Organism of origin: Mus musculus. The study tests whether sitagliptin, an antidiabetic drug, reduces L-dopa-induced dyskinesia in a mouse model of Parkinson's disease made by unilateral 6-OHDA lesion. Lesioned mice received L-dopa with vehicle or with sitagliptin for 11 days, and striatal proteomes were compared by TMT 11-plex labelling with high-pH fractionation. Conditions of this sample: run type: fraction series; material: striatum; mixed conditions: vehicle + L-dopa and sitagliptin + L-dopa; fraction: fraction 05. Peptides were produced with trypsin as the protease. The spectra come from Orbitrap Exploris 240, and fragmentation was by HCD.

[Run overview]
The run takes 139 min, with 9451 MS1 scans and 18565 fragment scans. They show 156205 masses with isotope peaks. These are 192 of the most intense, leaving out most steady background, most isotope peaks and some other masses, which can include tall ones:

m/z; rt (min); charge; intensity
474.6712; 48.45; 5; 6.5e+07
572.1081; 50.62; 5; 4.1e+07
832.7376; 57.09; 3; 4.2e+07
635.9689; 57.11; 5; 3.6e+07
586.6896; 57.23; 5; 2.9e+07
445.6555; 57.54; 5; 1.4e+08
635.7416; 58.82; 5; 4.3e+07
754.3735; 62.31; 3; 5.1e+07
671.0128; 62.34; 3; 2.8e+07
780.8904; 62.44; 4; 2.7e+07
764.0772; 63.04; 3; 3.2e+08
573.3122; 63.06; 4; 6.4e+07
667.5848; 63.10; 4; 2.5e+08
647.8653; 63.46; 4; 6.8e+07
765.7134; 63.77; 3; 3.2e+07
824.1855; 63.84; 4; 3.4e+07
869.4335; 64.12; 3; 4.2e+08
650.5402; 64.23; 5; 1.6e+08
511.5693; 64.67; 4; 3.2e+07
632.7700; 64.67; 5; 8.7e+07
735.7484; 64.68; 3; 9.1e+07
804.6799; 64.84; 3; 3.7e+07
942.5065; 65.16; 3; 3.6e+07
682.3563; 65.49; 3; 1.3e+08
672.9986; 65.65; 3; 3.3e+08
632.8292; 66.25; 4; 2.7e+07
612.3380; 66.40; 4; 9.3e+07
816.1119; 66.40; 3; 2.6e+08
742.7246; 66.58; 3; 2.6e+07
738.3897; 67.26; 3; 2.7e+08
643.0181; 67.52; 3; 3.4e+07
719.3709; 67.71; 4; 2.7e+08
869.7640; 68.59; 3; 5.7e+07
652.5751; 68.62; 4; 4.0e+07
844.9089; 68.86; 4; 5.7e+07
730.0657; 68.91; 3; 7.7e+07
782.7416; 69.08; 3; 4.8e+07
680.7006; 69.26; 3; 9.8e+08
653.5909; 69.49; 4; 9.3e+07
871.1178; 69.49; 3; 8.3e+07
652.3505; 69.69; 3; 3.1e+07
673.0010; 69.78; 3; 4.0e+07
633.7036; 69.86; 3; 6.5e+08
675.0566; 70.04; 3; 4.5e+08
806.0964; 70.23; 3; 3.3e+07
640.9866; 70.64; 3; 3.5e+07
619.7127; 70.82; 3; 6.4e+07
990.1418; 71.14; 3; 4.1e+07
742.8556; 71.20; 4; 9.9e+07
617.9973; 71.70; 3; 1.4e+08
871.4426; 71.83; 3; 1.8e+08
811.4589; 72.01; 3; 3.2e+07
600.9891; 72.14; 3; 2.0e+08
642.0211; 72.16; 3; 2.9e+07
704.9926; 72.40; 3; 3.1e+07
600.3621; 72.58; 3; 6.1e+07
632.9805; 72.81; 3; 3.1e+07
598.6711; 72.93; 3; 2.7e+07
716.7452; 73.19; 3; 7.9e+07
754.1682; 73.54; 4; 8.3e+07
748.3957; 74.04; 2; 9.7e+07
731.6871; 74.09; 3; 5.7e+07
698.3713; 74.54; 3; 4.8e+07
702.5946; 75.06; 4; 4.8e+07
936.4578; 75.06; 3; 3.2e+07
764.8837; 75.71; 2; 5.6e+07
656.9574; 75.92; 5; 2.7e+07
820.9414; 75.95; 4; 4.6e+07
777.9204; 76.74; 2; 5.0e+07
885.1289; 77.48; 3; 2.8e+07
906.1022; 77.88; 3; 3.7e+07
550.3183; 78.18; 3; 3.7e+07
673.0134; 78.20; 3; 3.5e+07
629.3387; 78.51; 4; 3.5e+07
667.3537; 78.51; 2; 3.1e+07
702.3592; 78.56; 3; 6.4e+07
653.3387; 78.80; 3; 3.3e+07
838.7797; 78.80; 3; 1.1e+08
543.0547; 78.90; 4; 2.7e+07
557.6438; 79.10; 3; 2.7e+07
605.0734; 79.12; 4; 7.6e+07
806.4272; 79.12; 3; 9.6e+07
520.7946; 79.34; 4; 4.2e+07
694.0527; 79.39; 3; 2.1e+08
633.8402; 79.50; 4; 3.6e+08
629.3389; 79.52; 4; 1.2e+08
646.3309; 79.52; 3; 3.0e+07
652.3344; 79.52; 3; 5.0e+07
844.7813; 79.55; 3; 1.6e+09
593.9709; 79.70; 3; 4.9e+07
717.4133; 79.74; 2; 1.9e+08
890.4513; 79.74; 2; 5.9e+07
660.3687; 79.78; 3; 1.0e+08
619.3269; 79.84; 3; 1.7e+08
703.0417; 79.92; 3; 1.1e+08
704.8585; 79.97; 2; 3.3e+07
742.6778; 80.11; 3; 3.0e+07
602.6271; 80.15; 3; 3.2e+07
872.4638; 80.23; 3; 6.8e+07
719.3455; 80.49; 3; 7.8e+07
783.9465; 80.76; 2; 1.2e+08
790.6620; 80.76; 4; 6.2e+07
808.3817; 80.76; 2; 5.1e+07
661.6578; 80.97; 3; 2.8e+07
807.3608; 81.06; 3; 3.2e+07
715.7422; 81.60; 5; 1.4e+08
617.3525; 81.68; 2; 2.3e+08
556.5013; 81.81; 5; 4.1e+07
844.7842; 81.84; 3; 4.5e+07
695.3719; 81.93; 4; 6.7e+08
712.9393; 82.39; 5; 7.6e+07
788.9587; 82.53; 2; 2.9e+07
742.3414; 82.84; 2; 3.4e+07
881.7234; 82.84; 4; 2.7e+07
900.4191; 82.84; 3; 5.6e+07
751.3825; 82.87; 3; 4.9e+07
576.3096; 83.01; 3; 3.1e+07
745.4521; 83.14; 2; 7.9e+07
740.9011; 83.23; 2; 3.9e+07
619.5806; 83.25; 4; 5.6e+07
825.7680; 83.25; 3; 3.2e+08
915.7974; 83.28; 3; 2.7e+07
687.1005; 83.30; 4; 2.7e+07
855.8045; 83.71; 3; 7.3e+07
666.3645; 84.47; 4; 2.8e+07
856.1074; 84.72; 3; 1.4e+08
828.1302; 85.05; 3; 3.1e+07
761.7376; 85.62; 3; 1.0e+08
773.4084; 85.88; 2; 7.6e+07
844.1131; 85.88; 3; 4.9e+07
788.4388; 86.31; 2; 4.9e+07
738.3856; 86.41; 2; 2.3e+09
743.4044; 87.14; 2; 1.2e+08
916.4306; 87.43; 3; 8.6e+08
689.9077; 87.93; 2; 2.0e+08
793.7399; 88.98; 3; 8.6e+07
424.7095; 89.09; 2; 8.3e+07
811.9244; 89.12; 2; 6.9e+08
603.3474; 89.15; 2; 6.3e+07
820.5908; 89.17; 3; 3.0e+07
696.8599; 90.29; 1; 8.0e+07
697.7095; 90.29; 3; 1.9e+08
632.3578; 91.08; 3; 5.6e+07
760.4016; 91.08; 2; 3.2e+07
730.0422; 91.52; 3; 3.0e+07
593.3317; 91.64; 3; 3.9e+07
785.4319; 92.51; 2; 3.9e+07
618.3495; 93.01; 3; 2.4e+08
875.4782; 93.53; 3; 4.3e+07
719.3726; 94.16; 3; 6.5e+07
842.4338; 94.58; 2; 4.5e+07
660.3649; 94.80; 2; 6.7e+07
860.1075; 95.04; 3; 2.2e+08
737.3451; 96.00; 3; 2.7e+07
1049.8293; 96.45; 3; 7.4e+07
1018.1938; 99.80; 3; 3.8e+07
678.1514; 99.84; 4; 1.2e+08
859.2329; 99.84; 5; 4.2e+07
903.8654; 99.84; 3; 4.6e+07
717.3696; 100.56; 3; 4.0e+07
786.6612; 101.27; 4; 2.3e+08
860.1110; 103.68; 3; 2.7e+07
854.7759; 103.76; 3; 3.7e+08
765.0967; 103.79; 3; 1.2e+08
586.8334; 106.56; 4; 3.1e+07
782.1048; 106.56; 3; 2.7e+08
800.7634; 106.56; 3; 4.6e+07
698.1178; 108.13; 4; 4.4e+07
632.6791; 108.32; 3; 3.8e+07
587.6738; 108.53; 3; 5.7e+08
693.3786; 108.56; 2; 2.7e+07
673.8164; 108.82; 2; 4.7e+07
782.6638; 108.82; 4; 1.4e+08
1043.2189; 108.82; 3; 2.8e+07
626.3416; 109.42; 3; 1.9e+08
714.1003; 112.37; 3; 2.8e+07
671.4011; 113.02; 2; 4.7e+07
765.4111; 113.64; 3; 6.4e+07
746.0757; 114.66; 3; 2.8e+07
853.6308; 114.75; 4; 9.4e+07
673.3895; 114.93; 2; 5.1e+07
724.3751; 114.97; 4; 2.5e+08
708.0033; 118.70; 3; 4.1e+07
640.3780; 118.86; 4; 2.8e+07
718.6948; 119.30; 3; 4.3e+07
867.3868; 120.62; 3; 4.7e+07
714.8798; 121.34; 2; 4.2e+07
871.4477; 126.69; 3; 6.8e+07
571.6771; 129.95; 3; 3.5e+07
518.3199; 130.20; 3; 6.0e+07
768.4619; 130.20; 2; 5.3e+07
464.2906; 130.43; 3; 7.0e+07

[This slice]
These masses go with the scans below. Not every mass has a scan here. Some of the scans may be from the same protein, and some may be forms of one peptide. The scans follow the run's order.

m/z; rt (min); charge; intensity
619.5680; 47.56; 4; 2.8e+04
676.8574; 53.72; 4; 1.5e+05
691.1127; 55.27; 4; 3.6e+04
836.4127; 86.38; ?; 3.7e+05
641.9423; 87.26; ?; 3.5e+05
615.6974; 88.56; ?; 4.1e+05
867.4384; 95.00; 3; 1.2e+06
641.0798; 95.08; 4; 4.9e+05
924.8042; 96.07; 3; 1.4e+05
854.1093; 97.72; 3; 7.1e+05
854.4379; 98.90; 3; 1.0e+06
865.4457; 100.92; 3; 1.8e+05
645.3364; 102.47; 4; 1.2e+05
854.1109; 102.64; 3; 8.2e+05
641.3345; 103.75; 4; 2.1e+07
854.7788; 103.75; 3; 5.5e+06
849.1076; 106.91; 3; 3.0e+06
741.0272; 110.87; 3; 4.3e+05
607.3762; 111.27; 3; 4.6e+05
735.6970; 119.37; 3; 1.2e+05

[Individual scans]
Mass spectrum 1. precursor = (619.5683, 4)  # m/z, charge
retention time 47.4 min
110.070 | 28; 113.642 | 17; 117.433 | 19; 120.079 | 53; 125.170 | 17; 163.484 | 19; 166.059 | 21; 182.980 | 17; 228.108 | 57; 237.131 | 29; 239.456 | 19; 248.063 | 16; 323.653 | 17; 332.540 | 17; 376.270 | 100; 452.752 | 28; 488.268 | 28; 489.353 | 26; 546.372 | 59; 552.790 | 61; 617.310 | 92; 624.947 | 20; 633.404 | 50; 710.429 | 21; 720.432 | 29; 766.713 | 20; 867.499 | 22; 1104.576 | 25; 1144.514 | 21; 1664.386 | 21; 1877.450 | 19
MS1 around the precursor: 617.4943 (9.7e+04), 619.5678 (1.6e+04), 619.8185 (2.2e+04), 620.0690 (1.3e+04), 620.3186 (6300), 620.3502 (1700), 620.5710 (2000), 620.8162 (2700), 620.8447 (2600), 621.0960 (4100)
Peak annotations: [(376.270, "y1 +K(tmt)"), (489.353, "y2 +L"), (546.372, "y3 +G"), (633.404, "y4 +S"), (720.432, "y5 +S"), (867.499, "y6 +F"), (237.131, "b2 +VH"), (452.752, "b8++"), (488.268, "b9++ +A"), (1104.576, "b10 +E"), (552.790, "b10++"), (617.310, "b11++ +E"), (110.070, "immonium H"), (120.079, "immonium F")]
Proposed peptides: {"VHGLRNVQAEEM(ox)VEFSSGLK(tmt)": "99%"}
Protein: ATP synthase F(1) complex subunit alpha, mitochondrial (Atp5f1a, Q03265)

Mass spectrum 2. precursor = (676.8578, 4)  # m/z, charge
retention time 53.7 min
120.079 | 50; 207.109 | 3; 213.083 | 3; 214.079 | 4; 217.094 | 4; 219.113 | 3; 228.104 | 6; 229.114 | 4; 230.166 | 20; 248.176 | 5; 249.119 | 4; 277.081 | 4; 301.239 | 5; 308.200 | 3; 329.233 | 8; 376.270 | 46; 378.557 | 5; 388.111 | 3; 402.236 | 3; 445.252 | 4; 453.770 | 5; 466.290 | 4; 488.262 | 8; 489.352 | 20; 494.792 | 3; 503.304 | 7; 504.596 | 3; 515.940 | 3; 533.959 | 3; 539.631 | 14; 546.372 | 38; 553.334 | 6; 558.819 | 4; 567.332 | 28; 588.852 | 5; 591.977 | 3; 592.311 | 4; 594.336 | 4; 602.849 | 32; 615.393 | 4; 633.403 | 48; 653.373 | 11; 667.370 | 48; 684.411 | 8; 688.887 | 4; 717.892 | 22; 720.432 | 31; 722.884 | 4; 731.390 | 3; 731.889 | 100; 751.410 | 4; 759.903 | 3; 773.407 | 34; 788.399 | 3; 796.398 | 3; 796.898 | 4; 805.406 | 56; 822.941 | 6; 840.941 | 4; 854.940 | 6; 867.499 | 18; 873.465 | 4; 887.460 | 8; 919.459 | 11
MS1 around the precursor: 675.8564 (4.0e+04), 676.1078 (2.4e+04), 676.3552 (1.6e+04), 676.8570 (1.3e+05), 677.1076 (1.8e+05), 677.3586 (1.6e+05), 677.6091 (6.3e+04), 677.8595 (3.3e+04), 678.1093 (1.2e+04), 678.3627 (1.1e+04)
Against scan 1, this peptide measures about 229.16 Da heavier. Shared peaks include that scan's y1, y2, y3, y4, y5 and y6. Shifted by that mass, divided by the ion's charge: that scan's b2 to 466.290, b8++ to 567.332, b9++ to 602.849, b10++ to 667.370, b11++ to 731.889.
Peak annotations: [(376.270, "y1 +K(tmt)"), (489.352, "y2 +L"), (546.372, "y3 +G"), (633.403, "y4 +S"), (720.432, "y5 +S"), (867.499, "y6 +F"), (329.233, "b1 +(tmt)-V"), (466.290, "b2 +H"), (453.770, "b6++"), (503.304, "b7++ +V"), (567.332, "b8++ +Q"), (378.557, "b8+++"), (602.849, "b9++ +A"), (402.236, "b9+++"), (667.370, "b10++ +E"), (445.252, "b10+++"), (731.889, "b11++ +E"), (488.262, "b11+++"), (805.406, "b12++ +M(ox)"), (854.940, "b13++ +V"), (919.459, "b14++ +E"), (615.393, "y4-H2O"), (308.200, "y4-H2O++"), (494.792, "b7-NH3++"), (558.819, "b8-NH3++"), (594.336, "b9-NH3++"), (722.884, "b11-H2O++"), (796.398, "b12-H2O++"), (796.898, "b12-NH3++"), (301.239, "a1"), (229.114, "int VE"), (277.081, "int EM(ox)"), (120.079, "immonium F"), (230.166, "intact tag")]
Proposed peptides: {"(tmt)-VHGLRNVQAEEM(ox)VEFSSGLK(tmt)": "99%"}
Protein: ATP synthase F(1) complex subunit alpha, mitochondrial (Atp5f1a, Q03265)

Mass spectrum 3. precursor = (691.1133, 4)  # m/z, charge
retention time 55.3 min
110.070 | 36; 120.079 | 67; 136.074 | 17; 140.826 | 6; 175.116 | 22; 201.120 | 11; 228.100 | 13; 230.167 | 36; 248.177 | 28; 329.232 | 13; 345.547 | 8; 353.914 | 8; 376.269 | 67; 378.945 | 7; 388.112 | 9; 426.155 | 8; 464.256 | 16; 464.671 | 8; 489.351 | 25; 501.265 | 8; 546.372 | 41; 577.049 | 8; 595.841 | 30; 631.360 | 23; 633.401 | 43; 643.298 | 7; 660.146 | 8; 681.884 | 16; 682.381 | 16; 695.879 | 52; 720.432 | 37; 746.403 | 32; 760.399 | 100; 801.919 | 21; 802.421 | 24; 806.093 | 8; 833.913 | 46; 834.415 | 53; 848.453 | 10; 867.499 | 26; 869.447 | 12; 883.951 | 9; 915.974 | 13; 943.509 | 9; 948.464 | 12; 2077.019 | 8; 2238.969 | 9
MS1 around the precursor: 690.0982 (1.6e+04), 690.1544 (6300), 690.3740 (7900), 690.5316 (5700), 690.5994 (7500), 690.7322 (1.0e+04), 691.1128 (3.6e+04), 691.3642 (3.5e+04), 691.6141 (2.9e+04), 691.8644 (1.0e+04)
Compared with scan 2, the neutral mass is about 57.02 Da heavier. Shared peaks include scan 2's b1, y1, y2, y3, y4, y5 and y6. Moved by the same mass, divided by the ion's charge: that scan's b8++ to 595.841, b9++ to 631.360, b10++ to 695.879, b10+++ to 464.256, b11++ to 760.399.
Peak annotations: [(376.269, "y1 +K(tmt)"), (489.351, "y2 +L"), (546.372, "y3 +G"), (633.401, "y4 +S"), (720.432, "y5 +S"), (867.499, "y6 +F"), (329.232, "b1 +(tmt)-V"), (595.841, "b8++"), (631.360, "b9++ +A"), (695.879, "b10++ +E"), (464.256, "b10+++"), (760.399, "b11++ +E"), (833.913, "b12++ +M(ox)"), (110.070, "immonium H"), (120.079, "immonium F"), (230.167, "intact tag"), (834.415, "b12++ M+1")]
Proposed peptides: {"(tmt)-VH(cam)GLRNVQAEEM(ox)VEFSSGLK(tmt)": "65%"}
Protein: ATP synthase F(1) complex subunit alpha, mitochondrial (Atp5f1a, Q03265), if the peptide is right

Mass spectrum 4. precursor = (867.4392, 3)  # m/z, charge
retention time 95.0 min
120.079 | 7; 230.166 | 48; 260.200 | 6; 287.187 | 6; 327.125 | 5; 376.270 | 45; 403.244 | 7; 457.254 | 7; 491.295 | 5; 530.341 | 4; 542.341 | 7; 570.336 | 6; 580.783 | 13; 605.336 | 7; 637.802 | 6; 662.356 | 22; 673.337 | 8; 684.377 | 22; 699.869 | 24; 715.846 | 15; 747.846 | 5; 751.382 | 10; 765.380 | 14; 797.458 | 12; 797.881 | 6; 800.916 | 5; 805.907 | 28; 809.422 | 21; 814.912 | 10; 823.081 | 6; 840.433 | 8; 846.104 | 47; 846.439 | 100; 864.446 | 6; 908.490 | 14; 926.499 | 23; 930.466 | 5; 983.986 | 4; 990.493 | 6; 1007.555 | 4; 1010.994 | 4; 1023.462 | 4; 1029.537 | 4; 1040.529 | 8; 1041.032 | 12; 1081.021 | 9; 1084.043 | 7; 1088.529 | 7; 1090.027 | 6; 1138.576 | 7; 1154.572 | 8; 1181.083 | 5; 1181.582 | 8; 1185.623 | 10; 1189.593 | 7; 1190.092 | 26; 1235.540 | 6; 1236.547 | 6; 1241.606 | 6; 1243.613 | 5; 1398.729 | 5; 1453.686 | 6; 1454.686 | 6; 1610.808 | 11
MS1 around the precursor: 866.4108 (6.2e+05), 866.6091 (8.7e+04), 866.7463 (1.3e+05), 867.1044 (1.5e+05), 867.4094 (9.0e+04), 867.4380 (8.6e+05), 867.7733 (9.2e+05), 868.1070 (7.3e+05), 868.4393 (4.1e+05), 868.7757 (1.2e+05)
Peak annotations: no assignments
Proposed peptides: not identified

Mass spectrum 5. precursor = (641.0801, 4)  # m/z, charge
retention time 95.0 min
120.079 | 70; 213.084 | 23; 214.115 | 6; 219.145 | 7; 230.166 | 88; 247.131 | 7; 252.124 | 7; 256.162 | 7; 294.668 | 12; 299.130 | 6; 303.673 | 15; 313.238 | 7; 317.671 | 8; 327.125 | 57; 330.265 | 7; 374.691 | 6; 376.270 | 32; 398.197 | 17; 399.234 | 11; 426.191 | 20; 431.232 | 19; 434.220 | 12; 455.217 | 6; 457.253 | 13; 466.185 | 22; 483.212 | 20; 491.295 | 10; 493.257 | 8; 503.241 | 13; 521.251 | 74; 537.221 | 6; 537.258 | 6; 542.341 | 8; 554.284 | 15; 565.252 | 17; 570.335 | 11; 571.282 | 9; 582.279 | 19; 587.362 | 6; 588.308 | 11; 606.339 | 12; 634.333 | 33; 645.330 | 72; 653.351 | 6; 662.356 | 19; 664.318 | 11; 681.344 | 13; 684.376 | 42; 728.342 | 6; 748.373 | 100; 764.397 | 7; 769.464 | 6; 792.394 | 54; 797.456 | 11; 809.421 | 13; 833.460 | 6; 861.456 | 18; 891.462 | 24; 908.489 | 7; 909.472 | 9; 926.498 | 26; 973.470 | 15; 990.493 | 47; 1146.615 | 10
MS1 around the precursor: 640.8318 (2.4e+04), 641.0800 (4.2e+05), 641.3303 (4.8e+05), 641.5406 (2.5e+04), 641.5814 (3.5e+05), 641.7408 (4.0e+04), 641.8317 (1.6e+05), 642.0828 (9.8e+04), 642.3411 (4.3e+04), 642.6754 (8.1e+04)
Peak annotations: no assignments
Proposed peptides: unassigned

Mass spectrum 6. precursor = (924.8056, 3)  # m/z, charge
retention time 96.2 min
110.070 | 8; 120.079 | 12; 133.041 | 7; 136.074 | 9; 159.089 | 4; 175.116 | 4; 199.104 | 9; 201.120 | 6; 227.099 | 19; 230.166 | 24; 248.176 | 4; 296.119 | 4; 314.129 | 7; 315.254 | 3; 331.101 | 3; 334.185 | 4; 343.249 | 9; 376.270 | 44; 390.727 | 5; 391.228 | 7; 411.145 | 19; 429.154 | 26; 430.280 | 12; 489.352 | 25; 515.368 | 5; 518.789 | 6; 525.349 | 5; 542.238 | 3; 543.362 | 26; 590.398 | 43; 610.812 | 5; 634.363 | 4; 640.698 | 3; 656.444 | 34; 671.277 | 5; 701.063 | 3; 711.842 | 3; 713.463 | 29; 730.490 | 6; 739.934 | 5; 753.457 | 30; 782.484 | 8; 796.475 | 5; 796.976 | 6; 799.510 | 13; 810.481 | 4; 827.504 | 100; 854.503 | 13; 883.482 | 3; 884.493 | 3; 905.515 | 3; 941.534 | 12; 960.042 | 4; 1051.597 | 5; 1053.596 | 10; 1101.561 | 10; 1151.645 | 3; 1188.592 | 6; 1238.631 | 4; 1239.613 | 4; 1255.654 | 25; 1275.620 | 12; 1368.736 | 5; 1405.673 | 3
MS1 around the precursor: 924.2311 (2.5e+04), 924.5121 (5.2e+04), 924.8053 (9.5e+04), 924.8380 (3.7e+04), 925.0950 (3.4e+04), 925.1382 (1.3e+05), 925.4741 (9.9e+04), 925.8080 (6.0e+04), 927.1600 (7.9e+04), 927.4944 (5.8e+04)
Peak annotations: [(376.270, "y1 +K(tmt)"), (489.352, "y2 +L"), (590.398, "y3 +T"), (753.457, "y4 +Y"), (854.503, "y5 +T"), (941.534, "y6 +S"), (1101.561, "y7 +C(cam)"), (1188.592, "y8 +S"), (1275.620, "y9 +S"), (343.249, "b1 +(tmt)-I"), (430.280, "b2 +S"), (543.362, "b3 +I"), (656.444, "b4 +L"), (713.463, "b5 +G"), (827.504, "b6 +N"), (1053.596, "b8 +PE"), (1255.654, "b10 +SD"), (1368.736, "b11 +L"), (525.349, "b3-H2O"), (810.481, "b6-NH3"), (1238.631, "b10-NH3"), (315.254, "a1"), (515.368, "a3"), (799.510, "a6"), (199.104, "int PE-CO"), (201.120, "int SI"), (227.099, "int PE"), (296.119, "int PES-H2O"), (314.129, "int PES"), (429.154, "int PESD"), (542.238, "int PESDL"), (671.277, "int PESDLE"), (133.041, "immonium C(cam)"), (136.074, "immonium Y"), (230.166, "intact tag")]
Proposed peptides: {"(tmt)-ISILGNPESDLESSC(cam)STYTLK(tmt)": "99%"}
Protein: Adhesion G protein-coupled receptor F5 (Adgrf5, G5E8Q8)

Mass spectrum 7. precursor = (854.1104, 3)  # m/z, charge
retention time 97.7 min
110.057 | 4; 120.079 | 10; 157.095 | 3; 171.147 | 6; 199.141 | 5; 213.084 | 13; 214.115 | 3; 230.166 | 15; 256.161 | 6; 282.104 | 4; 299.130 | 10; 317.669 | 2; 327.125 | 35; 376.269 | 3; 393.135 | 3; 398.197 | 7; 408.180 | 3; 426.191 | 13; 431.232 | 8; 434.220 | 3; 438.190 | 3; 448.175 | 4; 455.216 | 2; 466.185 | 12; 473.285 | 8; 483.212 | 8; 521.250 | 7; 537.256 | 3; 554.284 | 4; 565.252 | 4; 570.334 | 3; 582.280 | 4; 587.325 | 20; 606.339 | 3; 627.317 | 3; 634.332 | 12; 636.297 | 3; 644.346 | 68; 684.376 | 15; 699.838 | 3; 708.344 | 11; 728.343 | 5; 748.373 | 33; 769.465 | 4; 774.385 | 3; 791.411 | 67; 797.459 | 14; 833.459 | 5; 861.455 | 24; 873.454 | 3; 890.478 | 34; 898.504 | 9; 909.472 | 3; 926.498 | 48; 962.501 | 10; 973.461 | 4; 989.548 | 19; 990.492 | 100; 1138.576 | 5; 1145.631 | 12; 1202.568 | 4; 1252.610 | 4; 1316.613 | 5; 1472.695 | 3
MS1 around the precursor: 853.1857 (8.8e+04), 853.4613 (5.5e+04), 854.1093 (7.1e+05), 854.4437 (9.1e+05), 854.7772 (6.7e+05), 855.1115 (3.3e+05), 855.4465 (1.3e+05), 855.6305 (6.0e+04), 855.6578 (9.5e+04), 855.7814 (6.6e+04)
Peak annotations: [(376.269, "y1 +K(tmt)"), (473.285, "y2 +D(-h2o)"), (587.325, "y3 +N"), (644.346, "y4 +G"), (791.411, "y5 +F"), (890.478, "y6 +V"), (989.548, "y7 +V"), (1145.631, "y9 +GV"), (434.220, "b2 +(tmt)-GM(ox)"), (521.250, "b3 +S"), (634.332, "b4 +L"), (748.373, "b5 +N"), (861.455, "b6 +L"), (990.492, "b7 +E"), (1202.568, "b9 +PD"), (1316.613, "b10 +N"), (1472.695, "b12 +VG"), (627.317, "y4-NH3"), (774.385, "y5-NH3"), (873.454, "y6-NH3"), (570.334, "b4-CH4SO"), (684.376, "b5-CH4SO"), (797.459, "b6-CH4SO"), (926.498, "b7-CH4SO"), (973.461, "b7-NH3"), (1138.576, "b9-CH4SO"), (1252.610, "b10-CH4SO"), (606.339, "a4"), (833.459, "a6"), (962.501, "a7"), (157.095, "int VG"), (171.147, "int VV-CO"), (199.141, "int VV"), (213.084, "int PD"), (214.115, "int NV"), (256.161, "int VGV"), (327.125, "int PDN"), (426.191, "int PDNV"), (483.212, "int PDNVG"), (582.280, "int PDNVGV"), (120.079, "immonium F"), (230.166, "intact tag")]
Proposed peptides: {"(tmt)-GM(ox)SLNLEPDNVGVVVFGND(-h2o)K(tmt)": "90%"}
Protein: ATP synthase F(1) complex subunit alpha, mitochondrial (Atp5f1a, Q03265)

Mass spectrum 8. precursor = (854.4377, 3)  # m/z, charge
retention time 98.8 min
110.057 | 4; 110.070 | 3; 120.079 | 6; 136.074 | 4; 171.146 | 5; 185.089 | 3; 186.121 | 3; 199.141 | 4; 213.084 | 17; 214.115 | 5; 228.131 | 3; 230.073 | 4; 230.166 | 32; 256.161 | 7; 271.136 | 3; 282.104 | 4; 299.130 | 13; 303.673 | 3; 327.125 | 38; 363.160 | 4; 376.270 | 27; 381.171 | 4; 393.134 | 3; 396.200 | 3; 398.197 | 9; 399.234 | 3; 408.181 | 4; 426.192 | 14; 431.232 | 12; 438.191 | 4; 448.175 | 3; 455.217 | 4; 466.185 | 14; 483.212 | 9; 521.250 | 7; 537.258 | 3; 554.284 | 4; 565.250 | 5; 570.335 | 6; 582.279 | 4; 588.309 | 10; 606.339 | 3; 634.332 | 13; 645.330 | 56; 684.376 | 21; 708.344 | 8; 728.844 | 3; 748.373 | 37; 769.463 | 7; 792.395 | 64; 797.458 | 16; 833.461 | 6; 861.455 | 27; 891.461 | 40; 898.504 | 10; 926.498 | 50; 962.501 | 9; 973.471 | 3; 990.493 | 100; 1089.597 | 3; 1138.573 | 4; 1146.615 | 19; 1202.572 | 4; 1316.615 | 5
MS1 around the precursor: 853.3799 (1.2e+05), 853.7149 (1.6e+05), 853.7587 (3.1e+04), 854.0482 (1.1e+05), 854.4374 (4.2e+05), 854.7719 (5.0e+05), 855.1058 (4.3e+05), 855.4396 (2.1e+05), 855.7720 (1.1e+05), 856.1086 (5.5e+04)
Against scan 7, the neutral mass is about 0.98 Da heavier. Shared peaks include scan 7's b3, b4, b5, b6, b7, b9, b10 and y1. Moved by the same mass: that scan's y3 to 588.309, y4 to 645.330, y5 to 792.395, y6 to 891.461, y9 to 1146.615.
Peak annotations: [(376.270, "y1 +K(tmt)"), (588.309, "y3 +N(-nh3)D"), (645.330, "y4 +G"), (792.395, "y5 +F"), (891.461, "y6 +V"), (1089.597, "y8 +VV"), (1146.615, "y9 +G"), (521.250, "b3 +(tmt)-GM(ox)S"), (634.332, "b4 +L"), (748.373, "b5 +N"), (861.455, "b6 +L"), (990.493, "b7 +E"), (1202.572, "b9 +PD"), (1316.615, "b10 +N"), (570.335, "b4-CH4SO"), (684.376, "b5-CH4SO"), (797.458, "b6-CH4SO"), (926.498, "b7-CH4SO"), (973.471, "b7-NH3"), (1138.573, "b9-CH4SO"), (606.339, "a4"), (833.461, "a6"), (962.501, "a7"), (256.161, "int VGV"), (271.136, "int NVG"), (327.125, "int PDN"), (426.192, "int PDNV"), (483.212, "int PDNVG"), (582.279, "int PDNVGV"), (120.079, "immonium F"), (230.166, "intact tag")]
Proposed peptides: {"(tmt)-GM(ox)SLNLEPDNVGVVVFGN(-nh3)DK(tmt)": "75%"}
Protein: ATP synthase F(1) complex subunit alpha, mitochondrial (Atp5f1a, Q03265), if the peptide is right

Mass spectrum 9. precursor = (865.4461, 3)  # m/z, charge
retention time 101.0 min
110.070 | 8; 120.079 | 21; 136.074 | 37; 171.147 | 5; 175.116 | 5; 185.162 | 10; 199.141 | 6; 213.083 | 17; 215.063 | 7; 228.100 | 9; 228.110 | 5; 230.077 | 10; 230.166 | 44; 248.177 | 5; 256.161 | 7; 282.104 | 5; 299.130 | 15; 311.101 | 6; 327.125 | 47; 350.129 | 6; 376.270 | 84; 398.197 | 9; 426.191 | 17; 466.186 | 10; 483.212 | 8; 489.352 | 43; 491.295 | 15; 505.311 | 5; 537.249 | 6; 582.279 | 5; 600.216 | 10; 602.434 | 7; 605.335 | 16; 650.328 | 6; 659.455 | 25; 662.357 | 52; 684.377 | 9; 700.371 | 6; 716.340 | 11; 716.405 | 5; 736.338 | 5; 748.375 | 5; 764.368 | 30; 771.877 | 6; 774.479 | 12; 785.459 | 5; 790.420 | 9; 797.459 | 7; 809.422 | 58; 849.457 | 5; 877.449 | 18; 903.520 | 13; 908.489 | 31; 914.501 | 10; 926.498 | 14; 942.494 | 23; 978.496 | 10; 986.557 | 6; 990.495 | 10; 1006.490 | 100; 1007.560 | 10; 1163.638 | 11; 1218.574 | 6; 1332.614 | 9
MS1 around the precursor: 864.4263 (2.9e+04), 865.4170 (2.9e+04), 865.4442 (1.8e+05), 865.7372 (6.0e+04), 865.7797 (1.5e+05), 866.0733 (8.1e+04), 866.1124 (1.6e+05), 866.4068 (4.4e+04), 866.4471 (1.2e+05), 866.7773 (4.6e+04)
Peak annotations: [(376.270, "y1 +K(tmt)"), (491.295, "y2 +D"), (605.335, "y3 +N"), (662.357, "y4 +G"), (809.422, "y5 +F"), (908.489, "y6 +V"), (1007.560, "y7 +V"), (1163.638, "y9 +GV"), (537.249, "b3 +(tmt)-GM(diox)S"), (650.328, "b4 +L"), (764.368, "b5 +N"), (877.449, "b6 +L"), (1006.490, "b7 +E"), (1218.574, "b9 +PD"), (1332.614, "b10 +N"), (849.457, "a6"), (978.496, "a7"), (171.147, "int VV-CO"), (199.141, "int VV"), (213.083, "int PD"), (256.161, "int VGV"), (327.125, "int PDN"), (426.191, "int PDNV"), (483.212, "int PDNVG"), (582.279, "int PDNVGV"), (120.079, "immonium F"), (230.166, "intact tag")]
Proposed peptides: {"(tmt)-GM(diox)SLNLEPDNVGVVVFGNDK(tmt)": "85%"}
Protein: ATP synthase F(1) complex subunit alpha, mitochondrial (Atp5f1a, Q03265)

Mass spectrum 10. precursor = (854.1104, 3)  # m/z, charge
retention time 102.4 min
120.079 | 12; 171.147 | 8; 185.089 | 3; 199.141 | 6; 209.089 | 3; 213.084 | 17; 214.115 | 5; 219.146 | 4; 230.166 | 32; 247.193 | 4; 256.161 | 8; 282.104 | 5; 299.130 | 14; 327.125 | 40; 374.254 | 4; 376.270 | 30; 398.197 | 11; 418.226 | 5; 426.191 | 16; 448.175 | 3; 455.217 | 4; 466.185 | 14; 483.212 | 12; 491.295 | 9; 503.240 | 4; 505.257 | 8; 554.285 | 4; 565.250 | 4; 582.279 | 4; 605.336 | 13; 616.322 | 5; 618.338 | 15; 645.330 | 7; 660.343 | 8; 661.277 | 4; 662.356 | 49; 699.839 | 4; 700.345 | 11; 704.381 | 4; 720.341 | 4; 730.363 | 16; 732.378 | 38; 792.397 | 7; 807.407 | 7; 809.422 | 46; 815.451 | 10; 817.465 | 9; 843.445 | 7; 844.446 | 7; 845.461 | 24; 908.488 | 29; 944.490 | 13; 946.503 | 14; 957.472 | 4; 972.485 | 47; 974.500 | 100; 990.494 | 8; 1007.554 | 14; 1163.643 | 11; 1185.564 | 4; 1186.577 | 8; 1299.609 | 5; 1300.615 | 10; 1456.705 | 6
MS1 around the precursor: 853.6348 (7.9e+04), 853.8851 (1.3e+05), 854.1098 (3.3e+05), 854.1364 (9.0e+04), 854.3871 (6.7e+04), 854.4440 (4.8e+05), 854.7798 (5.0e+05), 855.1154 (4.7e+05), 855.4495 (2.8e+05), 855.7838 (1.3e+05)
Compared with scan 9, the neutral mass is about 34.01 Da lighter. Shared peaks include scan 9's y1, y2, y3, y4, y5, y6, y7 and y9. Moved by the same mass: scan 9's b3 to 503.240, b4 to 616.322, b5 to 730.363, b6 to 843.445, b7 to 972.485.
Peak annotations: [(376.270, "y1 +K(tmt)"), (491.295, "y2 +D"), (605.336, "y3 +N"), (662.356, "y4 +G"), (809.422, "y5 +F"), (908.488, "y6 +V"), (1007.554, "y7 +V"), (1163.643, "y9 +GV"), (503.240, "b3 +(tmt)-GM(ox)S(-h2o)"), (616.322, "b4 +L"), (730.363, "b5 +N"), (843.445, "b6 +L"), (972.485, "b7 +E"), (645.330, "y4-NH3"), (792.397, "y5-NH3"), (815.451, "a6"), (944.490, "a7"), (256.161, "int VGV"), (327.125, "int PDN"), (426.191, "int PDNV"), (483.212, "int PDNVG"), (582.279, "int PDNVGV"), (120.079, "immonium F"), (230.166, "intact tag"), (844.446, "b6 M+1")]
Proposed peptides: {"(tmt)-GM(ox)S(-h2o)LNLEPDNVGVVVFGNDK(tmt)": "85%"}
Protein: ATP synthase F(1) complex subunit alpha, mitochondrial (Atp5f1a, Q03265)

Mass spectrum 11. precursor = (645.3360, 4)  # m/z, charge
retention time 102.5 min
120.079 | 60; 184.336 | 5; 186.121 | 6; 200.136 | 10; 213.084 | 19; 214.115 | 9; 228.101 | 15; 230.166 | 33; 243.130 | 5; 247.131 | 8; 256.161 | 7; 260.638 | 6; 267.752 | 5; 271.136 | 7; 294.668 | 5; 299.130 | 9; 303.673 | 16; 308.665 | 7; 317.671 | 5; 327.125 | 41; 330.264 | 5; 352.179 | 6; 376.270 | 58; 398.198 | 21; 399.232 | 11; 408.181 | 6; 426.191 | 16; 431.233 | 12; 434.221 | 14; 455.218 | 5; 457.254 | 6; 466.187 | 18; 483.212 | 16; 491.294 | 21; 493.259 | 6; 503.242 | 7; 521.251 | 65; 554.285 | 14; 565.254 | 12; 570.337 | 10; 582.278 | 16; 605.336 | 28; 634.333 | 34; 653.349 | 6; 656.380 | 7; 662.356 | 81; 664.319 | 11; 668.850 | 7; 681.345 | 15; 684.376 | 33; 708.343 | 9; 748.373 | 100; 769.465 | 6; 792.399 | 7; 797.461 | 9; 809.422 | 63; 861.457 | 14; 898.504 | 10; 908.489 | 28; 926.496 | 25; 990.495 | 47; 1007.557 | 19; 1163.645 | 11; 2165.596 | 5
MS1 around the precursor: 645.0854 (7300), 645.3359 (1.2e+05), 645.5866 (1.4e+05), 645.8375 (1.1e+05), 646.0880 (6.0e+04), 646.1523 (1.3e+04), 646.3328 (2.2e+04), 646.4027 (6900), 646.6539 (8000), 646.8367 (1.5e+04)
Against scan 7, this peptide measures about 18.01 Da heavier. Recurring here: scan 7's b2, b3, b4, b5, b6, b7 and y1. Shifted by that mass: that scan's y2 to 491.294, y3 to 605.336, y4 to 662.356, y5 to 809.422, y6 to 908.489.
Peak annotations: [(376.270, "y1 +K(tmt)"), (491.294, "y2 +D"), (605.336, "y3 +N"), (662.356, "y4 +G"), (809.422, "y5 +F"), (908.489, "y6 +V"), (1007.557, "y7 +V"), (1163.645, "y9 +GV"), (434.221, "b2 +(tmt)-GM(ox)"), (521.251, "b3 +S"), (634.333, "b4 +L"), (748.373, "b5 +N"), (861.457, "b6 +L"), (990.495, "b7 +E"), (792.399, "y5-NH3"), (457.254, "b3-CH4SO"), (503.242, "b3-H2O"), (570.337, "b4-CH4SO"), (684.376, "b5-CH4SO"), (797.461, "b6-CH4SO"), (926.496, "b7-CH4SO"), (493.259, "a3"), (186.121, "int NV-CO"), (213.084, "int PD"), (214.115, "int NV"), (243.130, "int LE"), (256.161, "int VGV"), (271.136, "int NVG"), (327.125, "int PDN"), (426.191, "int PDNV"), (483.212, "int PDNVG"), (582.278, "int PDNVGV"), (120.079, "immonium F"), (230.166, "intact tag")]
Proposed peptides: {"(tmt)-GM(ox)SLNLEPDNVGVVVFGNDK(tmt)": "99%"}
Protein: ATP synthase F(1) complex subunit alpha, mitochondrial (Atp5f1a, Q03265)

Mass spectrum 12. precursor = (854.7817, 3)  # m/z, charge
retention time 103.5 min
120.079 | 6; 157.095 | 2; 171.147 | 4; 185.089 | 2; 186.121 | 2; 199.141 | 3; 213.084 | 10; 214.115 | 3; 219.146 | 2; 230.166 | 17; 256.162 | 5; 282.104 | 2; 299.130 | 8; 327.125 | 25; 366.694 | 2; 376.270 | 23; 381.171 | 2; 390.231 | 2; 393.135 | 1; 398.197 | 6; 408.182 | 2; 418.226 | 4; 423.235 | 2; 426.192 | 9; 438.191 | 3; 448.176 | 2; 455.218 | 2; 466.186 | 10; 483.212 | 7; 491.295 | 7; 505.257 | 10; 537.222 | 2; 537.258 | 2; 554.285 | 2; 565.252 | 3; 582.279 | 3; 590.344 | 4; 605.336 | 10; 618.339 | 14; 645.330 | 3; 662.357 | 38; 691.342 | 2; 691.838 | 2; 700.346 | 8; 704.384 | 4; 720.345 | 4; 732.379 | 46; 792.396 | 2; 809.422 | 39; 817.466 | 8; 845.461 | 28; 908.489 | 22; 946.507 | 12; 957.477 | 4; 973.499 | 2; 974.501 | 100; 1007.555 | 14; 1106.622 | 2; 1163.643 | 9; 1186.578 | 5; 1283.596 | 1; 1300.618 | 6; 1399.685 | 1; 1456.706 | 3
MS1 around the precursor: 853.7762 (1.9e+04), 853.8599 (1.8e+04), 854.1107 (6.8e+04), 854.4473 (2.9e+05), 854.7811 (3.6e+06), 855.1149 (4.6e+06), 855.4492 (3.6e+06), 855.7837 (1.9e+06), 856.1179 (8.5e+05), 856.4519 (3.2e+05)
Against scan 11, the neutral mass is about 15.99 Da lighter. Recurring here: scan 11's y1, y2, y3, y4, y5, y6, y7 and y9. Shifted by that mass: scan 11's b2 to 418.226, b3 to 505.257, b4 to 618.339, b5 to 732.379, b6 to 845.461.
Peak annotations: [(376.270, "y1 +K(tmt)"), (491.295, "y2 +D"), (605.336, "y3 +N"), (662.357, "y4 +G"), (809.422, "y5 +F"), (908.489, "y6 +V"), (1007.555, "y7 +V"), (1106.622, "y8 +V"), (1163.643, "y9 +G"), (418.226, "b2 +(tmt)-GM"), (505.257, "b3 +S"), (618.339, "b4 +L"), (732.379, "b5 +N"), (845.461, "b6 +L"), (974.501, "b7 +E"), (1186.578, "b9 +PD"), (1300.618, "b10 +N"), (1399.685, "b11 +V"), (1456.706, "b12 +G"), (645.330, "y4-NH3"), (792.396, "y5-NH3"), (957.477, "b7-NH3"), (1283.596, "b10-NH3"), (390.231, "a2"), (590.344, "a4"), (704.384, "a5"), (817.466, "a6"), (946.507, "a7"), (157.095, "int VG"), (171.147, "int VV-CO"), (185.089, "int PD-CO"), (186.121, "int NV-CO"), (199.141, "int VV"), (213.084, "int PD"), (214.115, "int NV"), (256.162, "int VGV"), (327.125, "int PDN"), (426.192, "int PDNV"), (483.212, "int PDNVG"), (582.279, "int PDNVGV"), (120.079, "immonium F"), (230.166, "intact tag")]
Proposed peptides: {"(tmt)-GMSLNLEPDNVGVVVFGNDK(tmt)": "99%"}
Protein: ATP synthase F(1) complex subunit alpha, mitochondrial (Atp5f1a, Q03265)

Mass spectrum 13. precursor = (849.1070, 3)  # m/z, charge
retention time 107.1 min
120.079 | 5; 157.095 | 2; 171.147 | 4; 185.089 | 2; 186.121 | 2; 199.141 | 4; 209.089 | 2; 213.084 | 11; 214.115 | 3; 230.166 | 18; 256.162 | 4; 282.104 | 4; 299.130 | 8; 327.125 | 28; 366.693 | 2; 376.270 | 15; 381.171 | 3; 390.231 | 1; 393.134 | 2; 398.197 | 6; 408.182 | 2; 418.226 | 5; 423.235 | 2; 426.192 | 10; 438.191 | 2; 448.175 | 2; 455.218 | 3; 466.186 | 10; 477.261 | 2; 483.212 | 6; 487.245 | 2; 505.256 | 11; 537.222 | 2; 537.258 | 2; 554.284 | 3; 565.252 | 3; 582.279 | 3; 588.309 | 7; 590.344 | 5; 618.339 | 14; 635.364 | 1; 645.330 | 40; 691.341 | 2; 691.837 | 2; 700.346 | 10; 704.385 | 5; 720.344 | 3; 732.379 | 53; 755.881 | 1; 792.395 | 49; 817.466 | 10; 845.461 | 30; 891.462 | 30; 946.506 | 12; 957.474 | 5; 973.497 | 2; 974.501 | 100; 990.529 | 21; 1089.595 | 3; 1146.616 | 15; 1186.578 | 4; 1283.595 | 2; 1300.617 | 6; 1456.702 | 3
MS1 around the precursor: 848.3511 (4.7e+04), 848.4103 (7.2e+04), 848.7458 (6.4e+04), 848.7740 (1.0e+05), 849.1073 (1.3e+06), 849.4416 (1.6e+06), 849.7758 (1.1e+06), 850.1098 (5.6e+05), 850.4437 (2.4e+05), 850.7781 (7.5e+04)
Relative to scan 12, this peptide measures about 17.02 Da lighter. Shared peaks include scan 12's b4, b5, b6, b7, b9, b10, b12 and y1. Shifted by that mass: that scan's y3 to 588.309, y4 to 645.330, y5 to 792.395, y6 to 891.462, y7 to 990.529.
Peak annotations: [(376.270, "y1 +K(tmt)"), (588.309, "y3 +N(-nh3)D"), (645.330, "y4 +G"), (792.395, "y5 +F"), (891.462, "y6 +V"), (990.529, "y7 +V"), (1089.595, "y8 +V"), (1146.616, "y9 +G"), (418.226, "b2 +(tmt)-GM"), (505.256, "b3 +S"), (618.339, "b4 +L"), (732.379, "b5 +N"), (845.461, "b6 +L"), (974.501, "b7 +E"), (1186.578, "b9 +PD"), (1300.617, "b10 +N"), (1456.702, "b12 +VG"), (973.497, "y7-NH3"), (487.245, "b3-H2O"), (957.474, "b7-NH3"), (1283.595, "b10-NH3"), (390.231, "a2"), (477.261, "a3"), (590.344, "a4"), (704.385, "a5"), (817.466, "a6"), (946.506, "a7"), (157.095, "int VG"), (171.147, "int VV-CO"), (185.089, "int PD-CO"), (186.121, "int NV-CO"), (199.141, "int VV"), (213.084, "int PD"), (214.115, "int NV"), (256.162, "int VGV"), (327.125, "int PDN"), (426.192, "int PDNV"), (483.212, "int PDNVG"), (582.279, "int PDNVGV"), (120.079, "immonium F"), (230.166, "intact tag")]
Proposed peptides: {"(tmt)-GMSLNLEPDNVGVVVFGN(-nh3)DK(tmt)": "75%"}
Protein: ATP synthase F(1) complex subunit alpha, mitochondrial (Atp5f1a, Q03265), if the peptide is right

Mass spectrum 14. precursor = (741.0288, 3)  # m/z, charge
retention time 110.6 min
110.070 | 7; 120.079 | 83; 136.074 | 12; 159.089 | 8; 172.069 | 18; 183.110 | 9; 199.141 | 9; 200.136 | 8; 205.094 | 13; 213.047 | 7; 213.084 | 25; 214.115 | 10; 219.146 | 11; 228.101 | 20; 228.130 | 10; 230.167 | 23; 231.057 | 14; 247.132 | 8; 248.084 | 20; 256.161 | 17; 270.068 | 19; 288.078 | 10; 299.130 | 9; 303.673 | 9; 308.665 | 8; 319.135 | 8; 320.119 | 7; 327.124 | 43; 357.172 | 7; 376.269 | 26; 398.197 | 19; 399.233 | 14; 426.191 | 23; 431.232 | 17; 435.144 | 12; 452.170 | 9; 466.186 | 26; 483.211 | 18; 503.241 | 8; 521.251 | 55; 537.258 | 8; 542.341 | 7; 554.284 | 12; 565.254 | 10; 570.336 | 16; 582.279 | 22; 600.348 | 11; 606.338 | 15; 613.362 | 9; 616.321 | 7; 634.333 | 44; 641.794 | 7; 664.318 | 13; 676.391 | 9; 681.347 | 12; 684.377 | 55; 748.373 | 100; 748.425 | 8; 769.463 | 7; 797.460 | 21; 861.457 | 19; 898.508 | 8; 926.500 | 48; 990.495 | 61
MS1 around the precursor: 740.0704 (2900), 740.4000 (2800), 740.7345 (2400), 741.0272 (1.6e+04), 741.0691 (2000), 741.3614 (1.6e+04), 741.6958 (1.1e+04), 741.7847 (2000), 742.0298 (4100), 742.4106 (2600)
Against scan 11, the neutral mass is about 357.25 Da lighter. Shared peaks include that scan's b3, b4, b5, b6 and b7. Shifted by that mass: that scan's y3 to 248.084 (y2 here), y5 to 452.170 (y4 here).
Peak annotations: [(248.084, "y2 +ND"), (452.170, "y4 +FG"), (521.251, "b3 +(tmt)-GM(ox)S"), (634.333, "b4 +L"), (748.373, "b5 +N"), (861.457, "b6 +L"), (990.495, "b7 +E"), (231.057, "y2-NH3"), (288.078, "y3-NH3"), (435.144, "y4-NH3"), (503.241, "b3-H2O"), (570.336, "b4-CH4SO"), (616.321, "b4-H2O"), (684.377, "b5-CH4SO"), (797.460, "b6-CH4SO"), (926.500, "b7-CH4SO"), (606.338, "a4"), (256.161, "int VGV"), (319.135, "int FGN"), (327.124, "int PDN"), (357.172, "int NLE"), (426.191, "int PDNV"), (483.211, "int PDNVG"), (582.279, "int PDNVGV"), (120.079, "immonium F"), (230.167, "intact tag")]
Proposed peptides: {"(tmt)-GM(ox)SLNLEPDNVGVVVFGND": "90%"}
Protein: ATP synthase F(1) complex subunit alpha, mitochondrial (Atp5f1a, Q03265)

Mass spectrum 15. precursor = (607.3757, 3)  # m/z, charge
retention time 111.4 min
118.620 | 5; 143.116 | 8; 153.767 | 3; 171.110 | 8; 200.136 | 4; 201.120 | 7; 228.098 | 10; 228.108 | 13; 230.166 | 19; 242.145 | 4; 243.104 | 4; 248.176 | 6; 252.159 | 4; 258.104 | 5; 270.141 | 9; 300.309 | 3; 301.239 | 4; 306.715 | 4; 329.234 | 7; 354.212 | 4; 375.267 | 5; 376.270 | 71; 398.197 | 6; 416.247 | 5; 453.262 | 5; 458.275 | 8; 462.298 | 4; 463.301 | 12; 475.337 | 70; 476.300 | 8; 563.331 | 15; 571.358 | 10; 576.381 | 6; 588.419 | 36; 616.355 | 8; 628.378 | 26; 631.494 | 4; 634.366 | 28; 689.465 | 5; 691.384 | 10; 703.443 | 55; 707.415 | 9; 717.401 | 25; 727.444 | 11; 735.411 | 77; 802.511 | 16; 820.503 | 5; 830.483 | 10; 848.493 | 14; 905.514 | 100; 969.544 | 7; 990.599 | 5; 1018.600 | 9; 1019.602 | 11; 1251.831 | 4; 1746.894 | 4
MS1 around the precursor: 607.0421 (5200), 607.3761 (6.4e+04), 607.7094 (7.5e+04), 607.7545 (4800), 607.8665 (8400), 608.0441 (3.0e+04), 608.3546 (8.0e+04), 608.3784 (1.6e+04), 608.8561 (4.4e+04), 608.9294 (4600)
Peak annotations: [(376.270, "y1 +K(tmt)"), (475.337, "y2 +V"), (588.419, "y3 +I"), (703.443, "y4 +D"), (802.511, "y5 +V"), (329.234, "b1 +(tmt)-V"), (476.300, "b2 +F"), (563.331, "b3 +S"), (634.366, "b4 +A"), (735.411, "b5 +T"), (848.493, "b6 +L"), (905.514, "b7 +G"), (1018.600, "b8 +L"), (616.355, "b4-H2O"), (717.401, "b5-H2O"), (830.483, "b6-H2O"), (301.239, "a1"), (707.415, "a5"), (820.503, "a6"), (990.599, "a8"), (143.116, "int LG-CO"), (171.110, "int LG"), (230.166, "intact tag"), (1019.602, "b8 M+1")]
Proposed peptides: {"(tmt)-VFSATLGLVDIVK(tmt)": "99%"}
Protein: Poly [ADP-ribose] polymerase 1 (Parp1, P11103)

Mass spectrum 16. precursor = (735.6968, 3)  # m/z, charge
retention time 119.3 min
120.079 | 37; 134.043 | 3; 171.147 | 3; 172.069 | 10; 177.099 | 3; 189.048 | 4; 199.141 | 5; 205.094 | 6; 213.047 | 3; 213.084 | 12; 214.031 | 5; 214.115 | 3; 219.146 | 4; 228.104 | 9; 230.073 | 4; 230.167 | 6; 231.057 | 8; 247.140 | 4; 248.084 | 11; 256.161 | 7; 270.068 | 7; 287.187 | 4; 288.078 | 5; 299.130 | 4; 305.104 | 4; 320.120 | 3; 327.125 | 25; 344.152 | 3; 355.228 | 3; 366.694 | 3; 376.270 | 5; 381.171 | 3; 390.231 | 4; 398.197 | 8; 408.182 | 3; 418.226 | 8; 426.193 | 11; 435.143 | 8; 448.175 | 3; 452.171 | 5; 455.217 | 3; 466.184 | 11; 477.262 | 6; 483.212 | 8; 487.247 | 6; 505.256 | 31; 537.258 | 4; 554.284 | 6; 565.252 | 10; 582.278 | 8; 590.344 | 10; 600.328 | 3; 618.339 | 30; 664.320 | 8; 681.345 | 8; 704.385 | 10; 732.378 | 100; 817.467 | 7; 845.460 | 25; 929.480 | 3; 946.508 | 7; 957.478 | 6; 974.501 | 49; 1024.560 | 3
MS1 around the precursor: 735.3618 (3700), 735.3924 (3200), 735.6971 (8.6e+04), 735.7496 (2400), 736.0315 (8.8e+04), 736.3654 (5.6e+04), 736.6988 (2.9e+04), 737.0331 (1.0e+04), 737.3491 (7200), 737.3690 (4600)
Compared with scan 14, the neutral mass is about 16.00 Da lighter. Recurring here: that scan's y2 and y4. Shifted by that mass: scan 14's b3 to 505.256, b4 to 618.339, b5 to 732.378, b6 to 845.460, b7 to 974.501.
Peak annotations: [(134.043, "y1 +D"), (248.084, "y2 +N"), (305.104, "y3 +G"), (452.171, "y4 +F"), (287.187, "b1 +(tmt)-G"), (418.226, "b2 +M"), (505.256, "b3 +S"), (618.339, "b4 +L"), (732.378, "b5 +N"), (845.460, "b6 +L"), (974.501, "b7 +E"), (230.073, "y2-H2O"), (231.057, "y2-NH3"), (288.078, "y3-NH3"), (435.143, "y4-NH3"), (487.247, "b3-H2O"), (600.328, "b4-H2O"), (957.478, "b7-NH3"), (390.231, "a2"), (477.262, "a3"), (590.344, "a4"), (704.385, "a5"), (817.467, "a6"), (946.508, "a7"), (171.147, "int VV-CO"), (172.069, "int GN"), (177.099, "int FG-CO"), (199.141, "int VV"), (205.094, "int FG"), (213.084, "int PD"), (214.115, "int NV"), (219.146, "int VF-CO"), (247.140, "int VF"), (256.161, "int VGV"), (327.125, "int PDN"), (355.228, "int VGVV"), (426.193, "int PDNV"), (483.212, "int PDNVG"), (582.278, "int PDNVGV"), (120.079, "immonium F"), (230.167, "intact tag")]
Proposed peptides: {"(tmt)-GMSLNLEPDNVGVVVFGND": "99%"}
Protein: ATP synthase F(1) complex subunit alpha, mitochondrial (Atp5f1a, Q03265)

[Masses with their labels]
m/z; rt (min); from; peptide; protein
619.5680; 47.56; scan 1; VHGLRNVQAEEM(ox)VEFSSGLK(tmt); Atp5f1a
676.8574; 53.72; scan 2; (tmt)-VHGLRNVQAEEM(ox)VEFSSGLK(tmt); Atp5f1a
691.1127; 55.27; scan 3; (tmt)-VH(cam)GLRNVQAEEM(ox)VEFSSGLK(tmt) (uncertain); Atp5f1a, if the peptide is right
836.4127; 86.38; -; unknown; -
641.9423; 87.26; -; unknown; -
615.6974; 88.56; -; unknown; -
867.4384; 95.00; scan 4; unknown; -
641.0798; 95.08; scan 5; unknown; -
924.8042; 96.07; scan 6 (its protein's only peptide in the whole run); (tmt)-ISILGNPESDLESSC(cam)STYTLK(tmt); Adgrf5 (rests on one peptide)
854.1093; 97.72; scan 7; (tmt)-GM(ox)SLNLEPDNVGVVVFGND(-h2o)K(tmt); Atp5f1a
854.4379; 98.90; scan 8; (tmt)-GM(ox)SLNLEPDNVGVVVFGN(-nh3)DK(tmt) (uncertain); Atp5f1a, if the peptide is right
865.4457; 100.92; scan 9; (tmt)-GM(diox)SLNLEPDNVGVVVFGNDK(tmt); Atp5f1a
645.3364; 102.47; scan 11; (tmt)-GM(ox)SLNLEPDNVGVVVFGNDK(tmt); Atp5f1a
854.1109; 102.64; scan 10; (tmt)-GM(ox)S(-h2o)LNLEPDNVGVVVFGNDK(tmt); Atp5f1a
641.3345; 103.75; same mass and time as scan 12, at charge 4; (tmt)-GMSLNLEPDNVGVVVFGNDK(tmt); Atp5f1a
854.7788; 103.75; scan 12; (tmt)-GMSLNLEPDNVGVVVFGNDK(tmt); Atp5f1a
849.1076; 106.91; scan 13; (tmt)-GMSLNLEPDNVGVVVFGN(-nh3)DK(tmt) (uncertain); Atp5f1a, if the peptide is right
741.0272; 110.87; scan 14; (tmt)-GM(ox)SLNLEPDNVGVVVFGND; Atp5f1a
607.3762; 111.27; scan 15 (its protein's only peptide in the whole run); (tmt)-VFSATLGLVDIVK(tmt); Parp1 (rests on one peptide)
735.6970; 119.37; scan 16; (tmt)-GMSLNLEPDNVGVVVFGND; Atp5f1a

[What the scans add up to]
- Scans 1, 2, 7, 9, 10, 11, 12, 14 and 16: 3 peptides of ATP synthase F(1) complex subunit alpha, mitochondrial (Atp5f1a, Q03265). These scans cover residues 84-123 of its 553 residues. Scans 3, 8 and 13 may belong here too.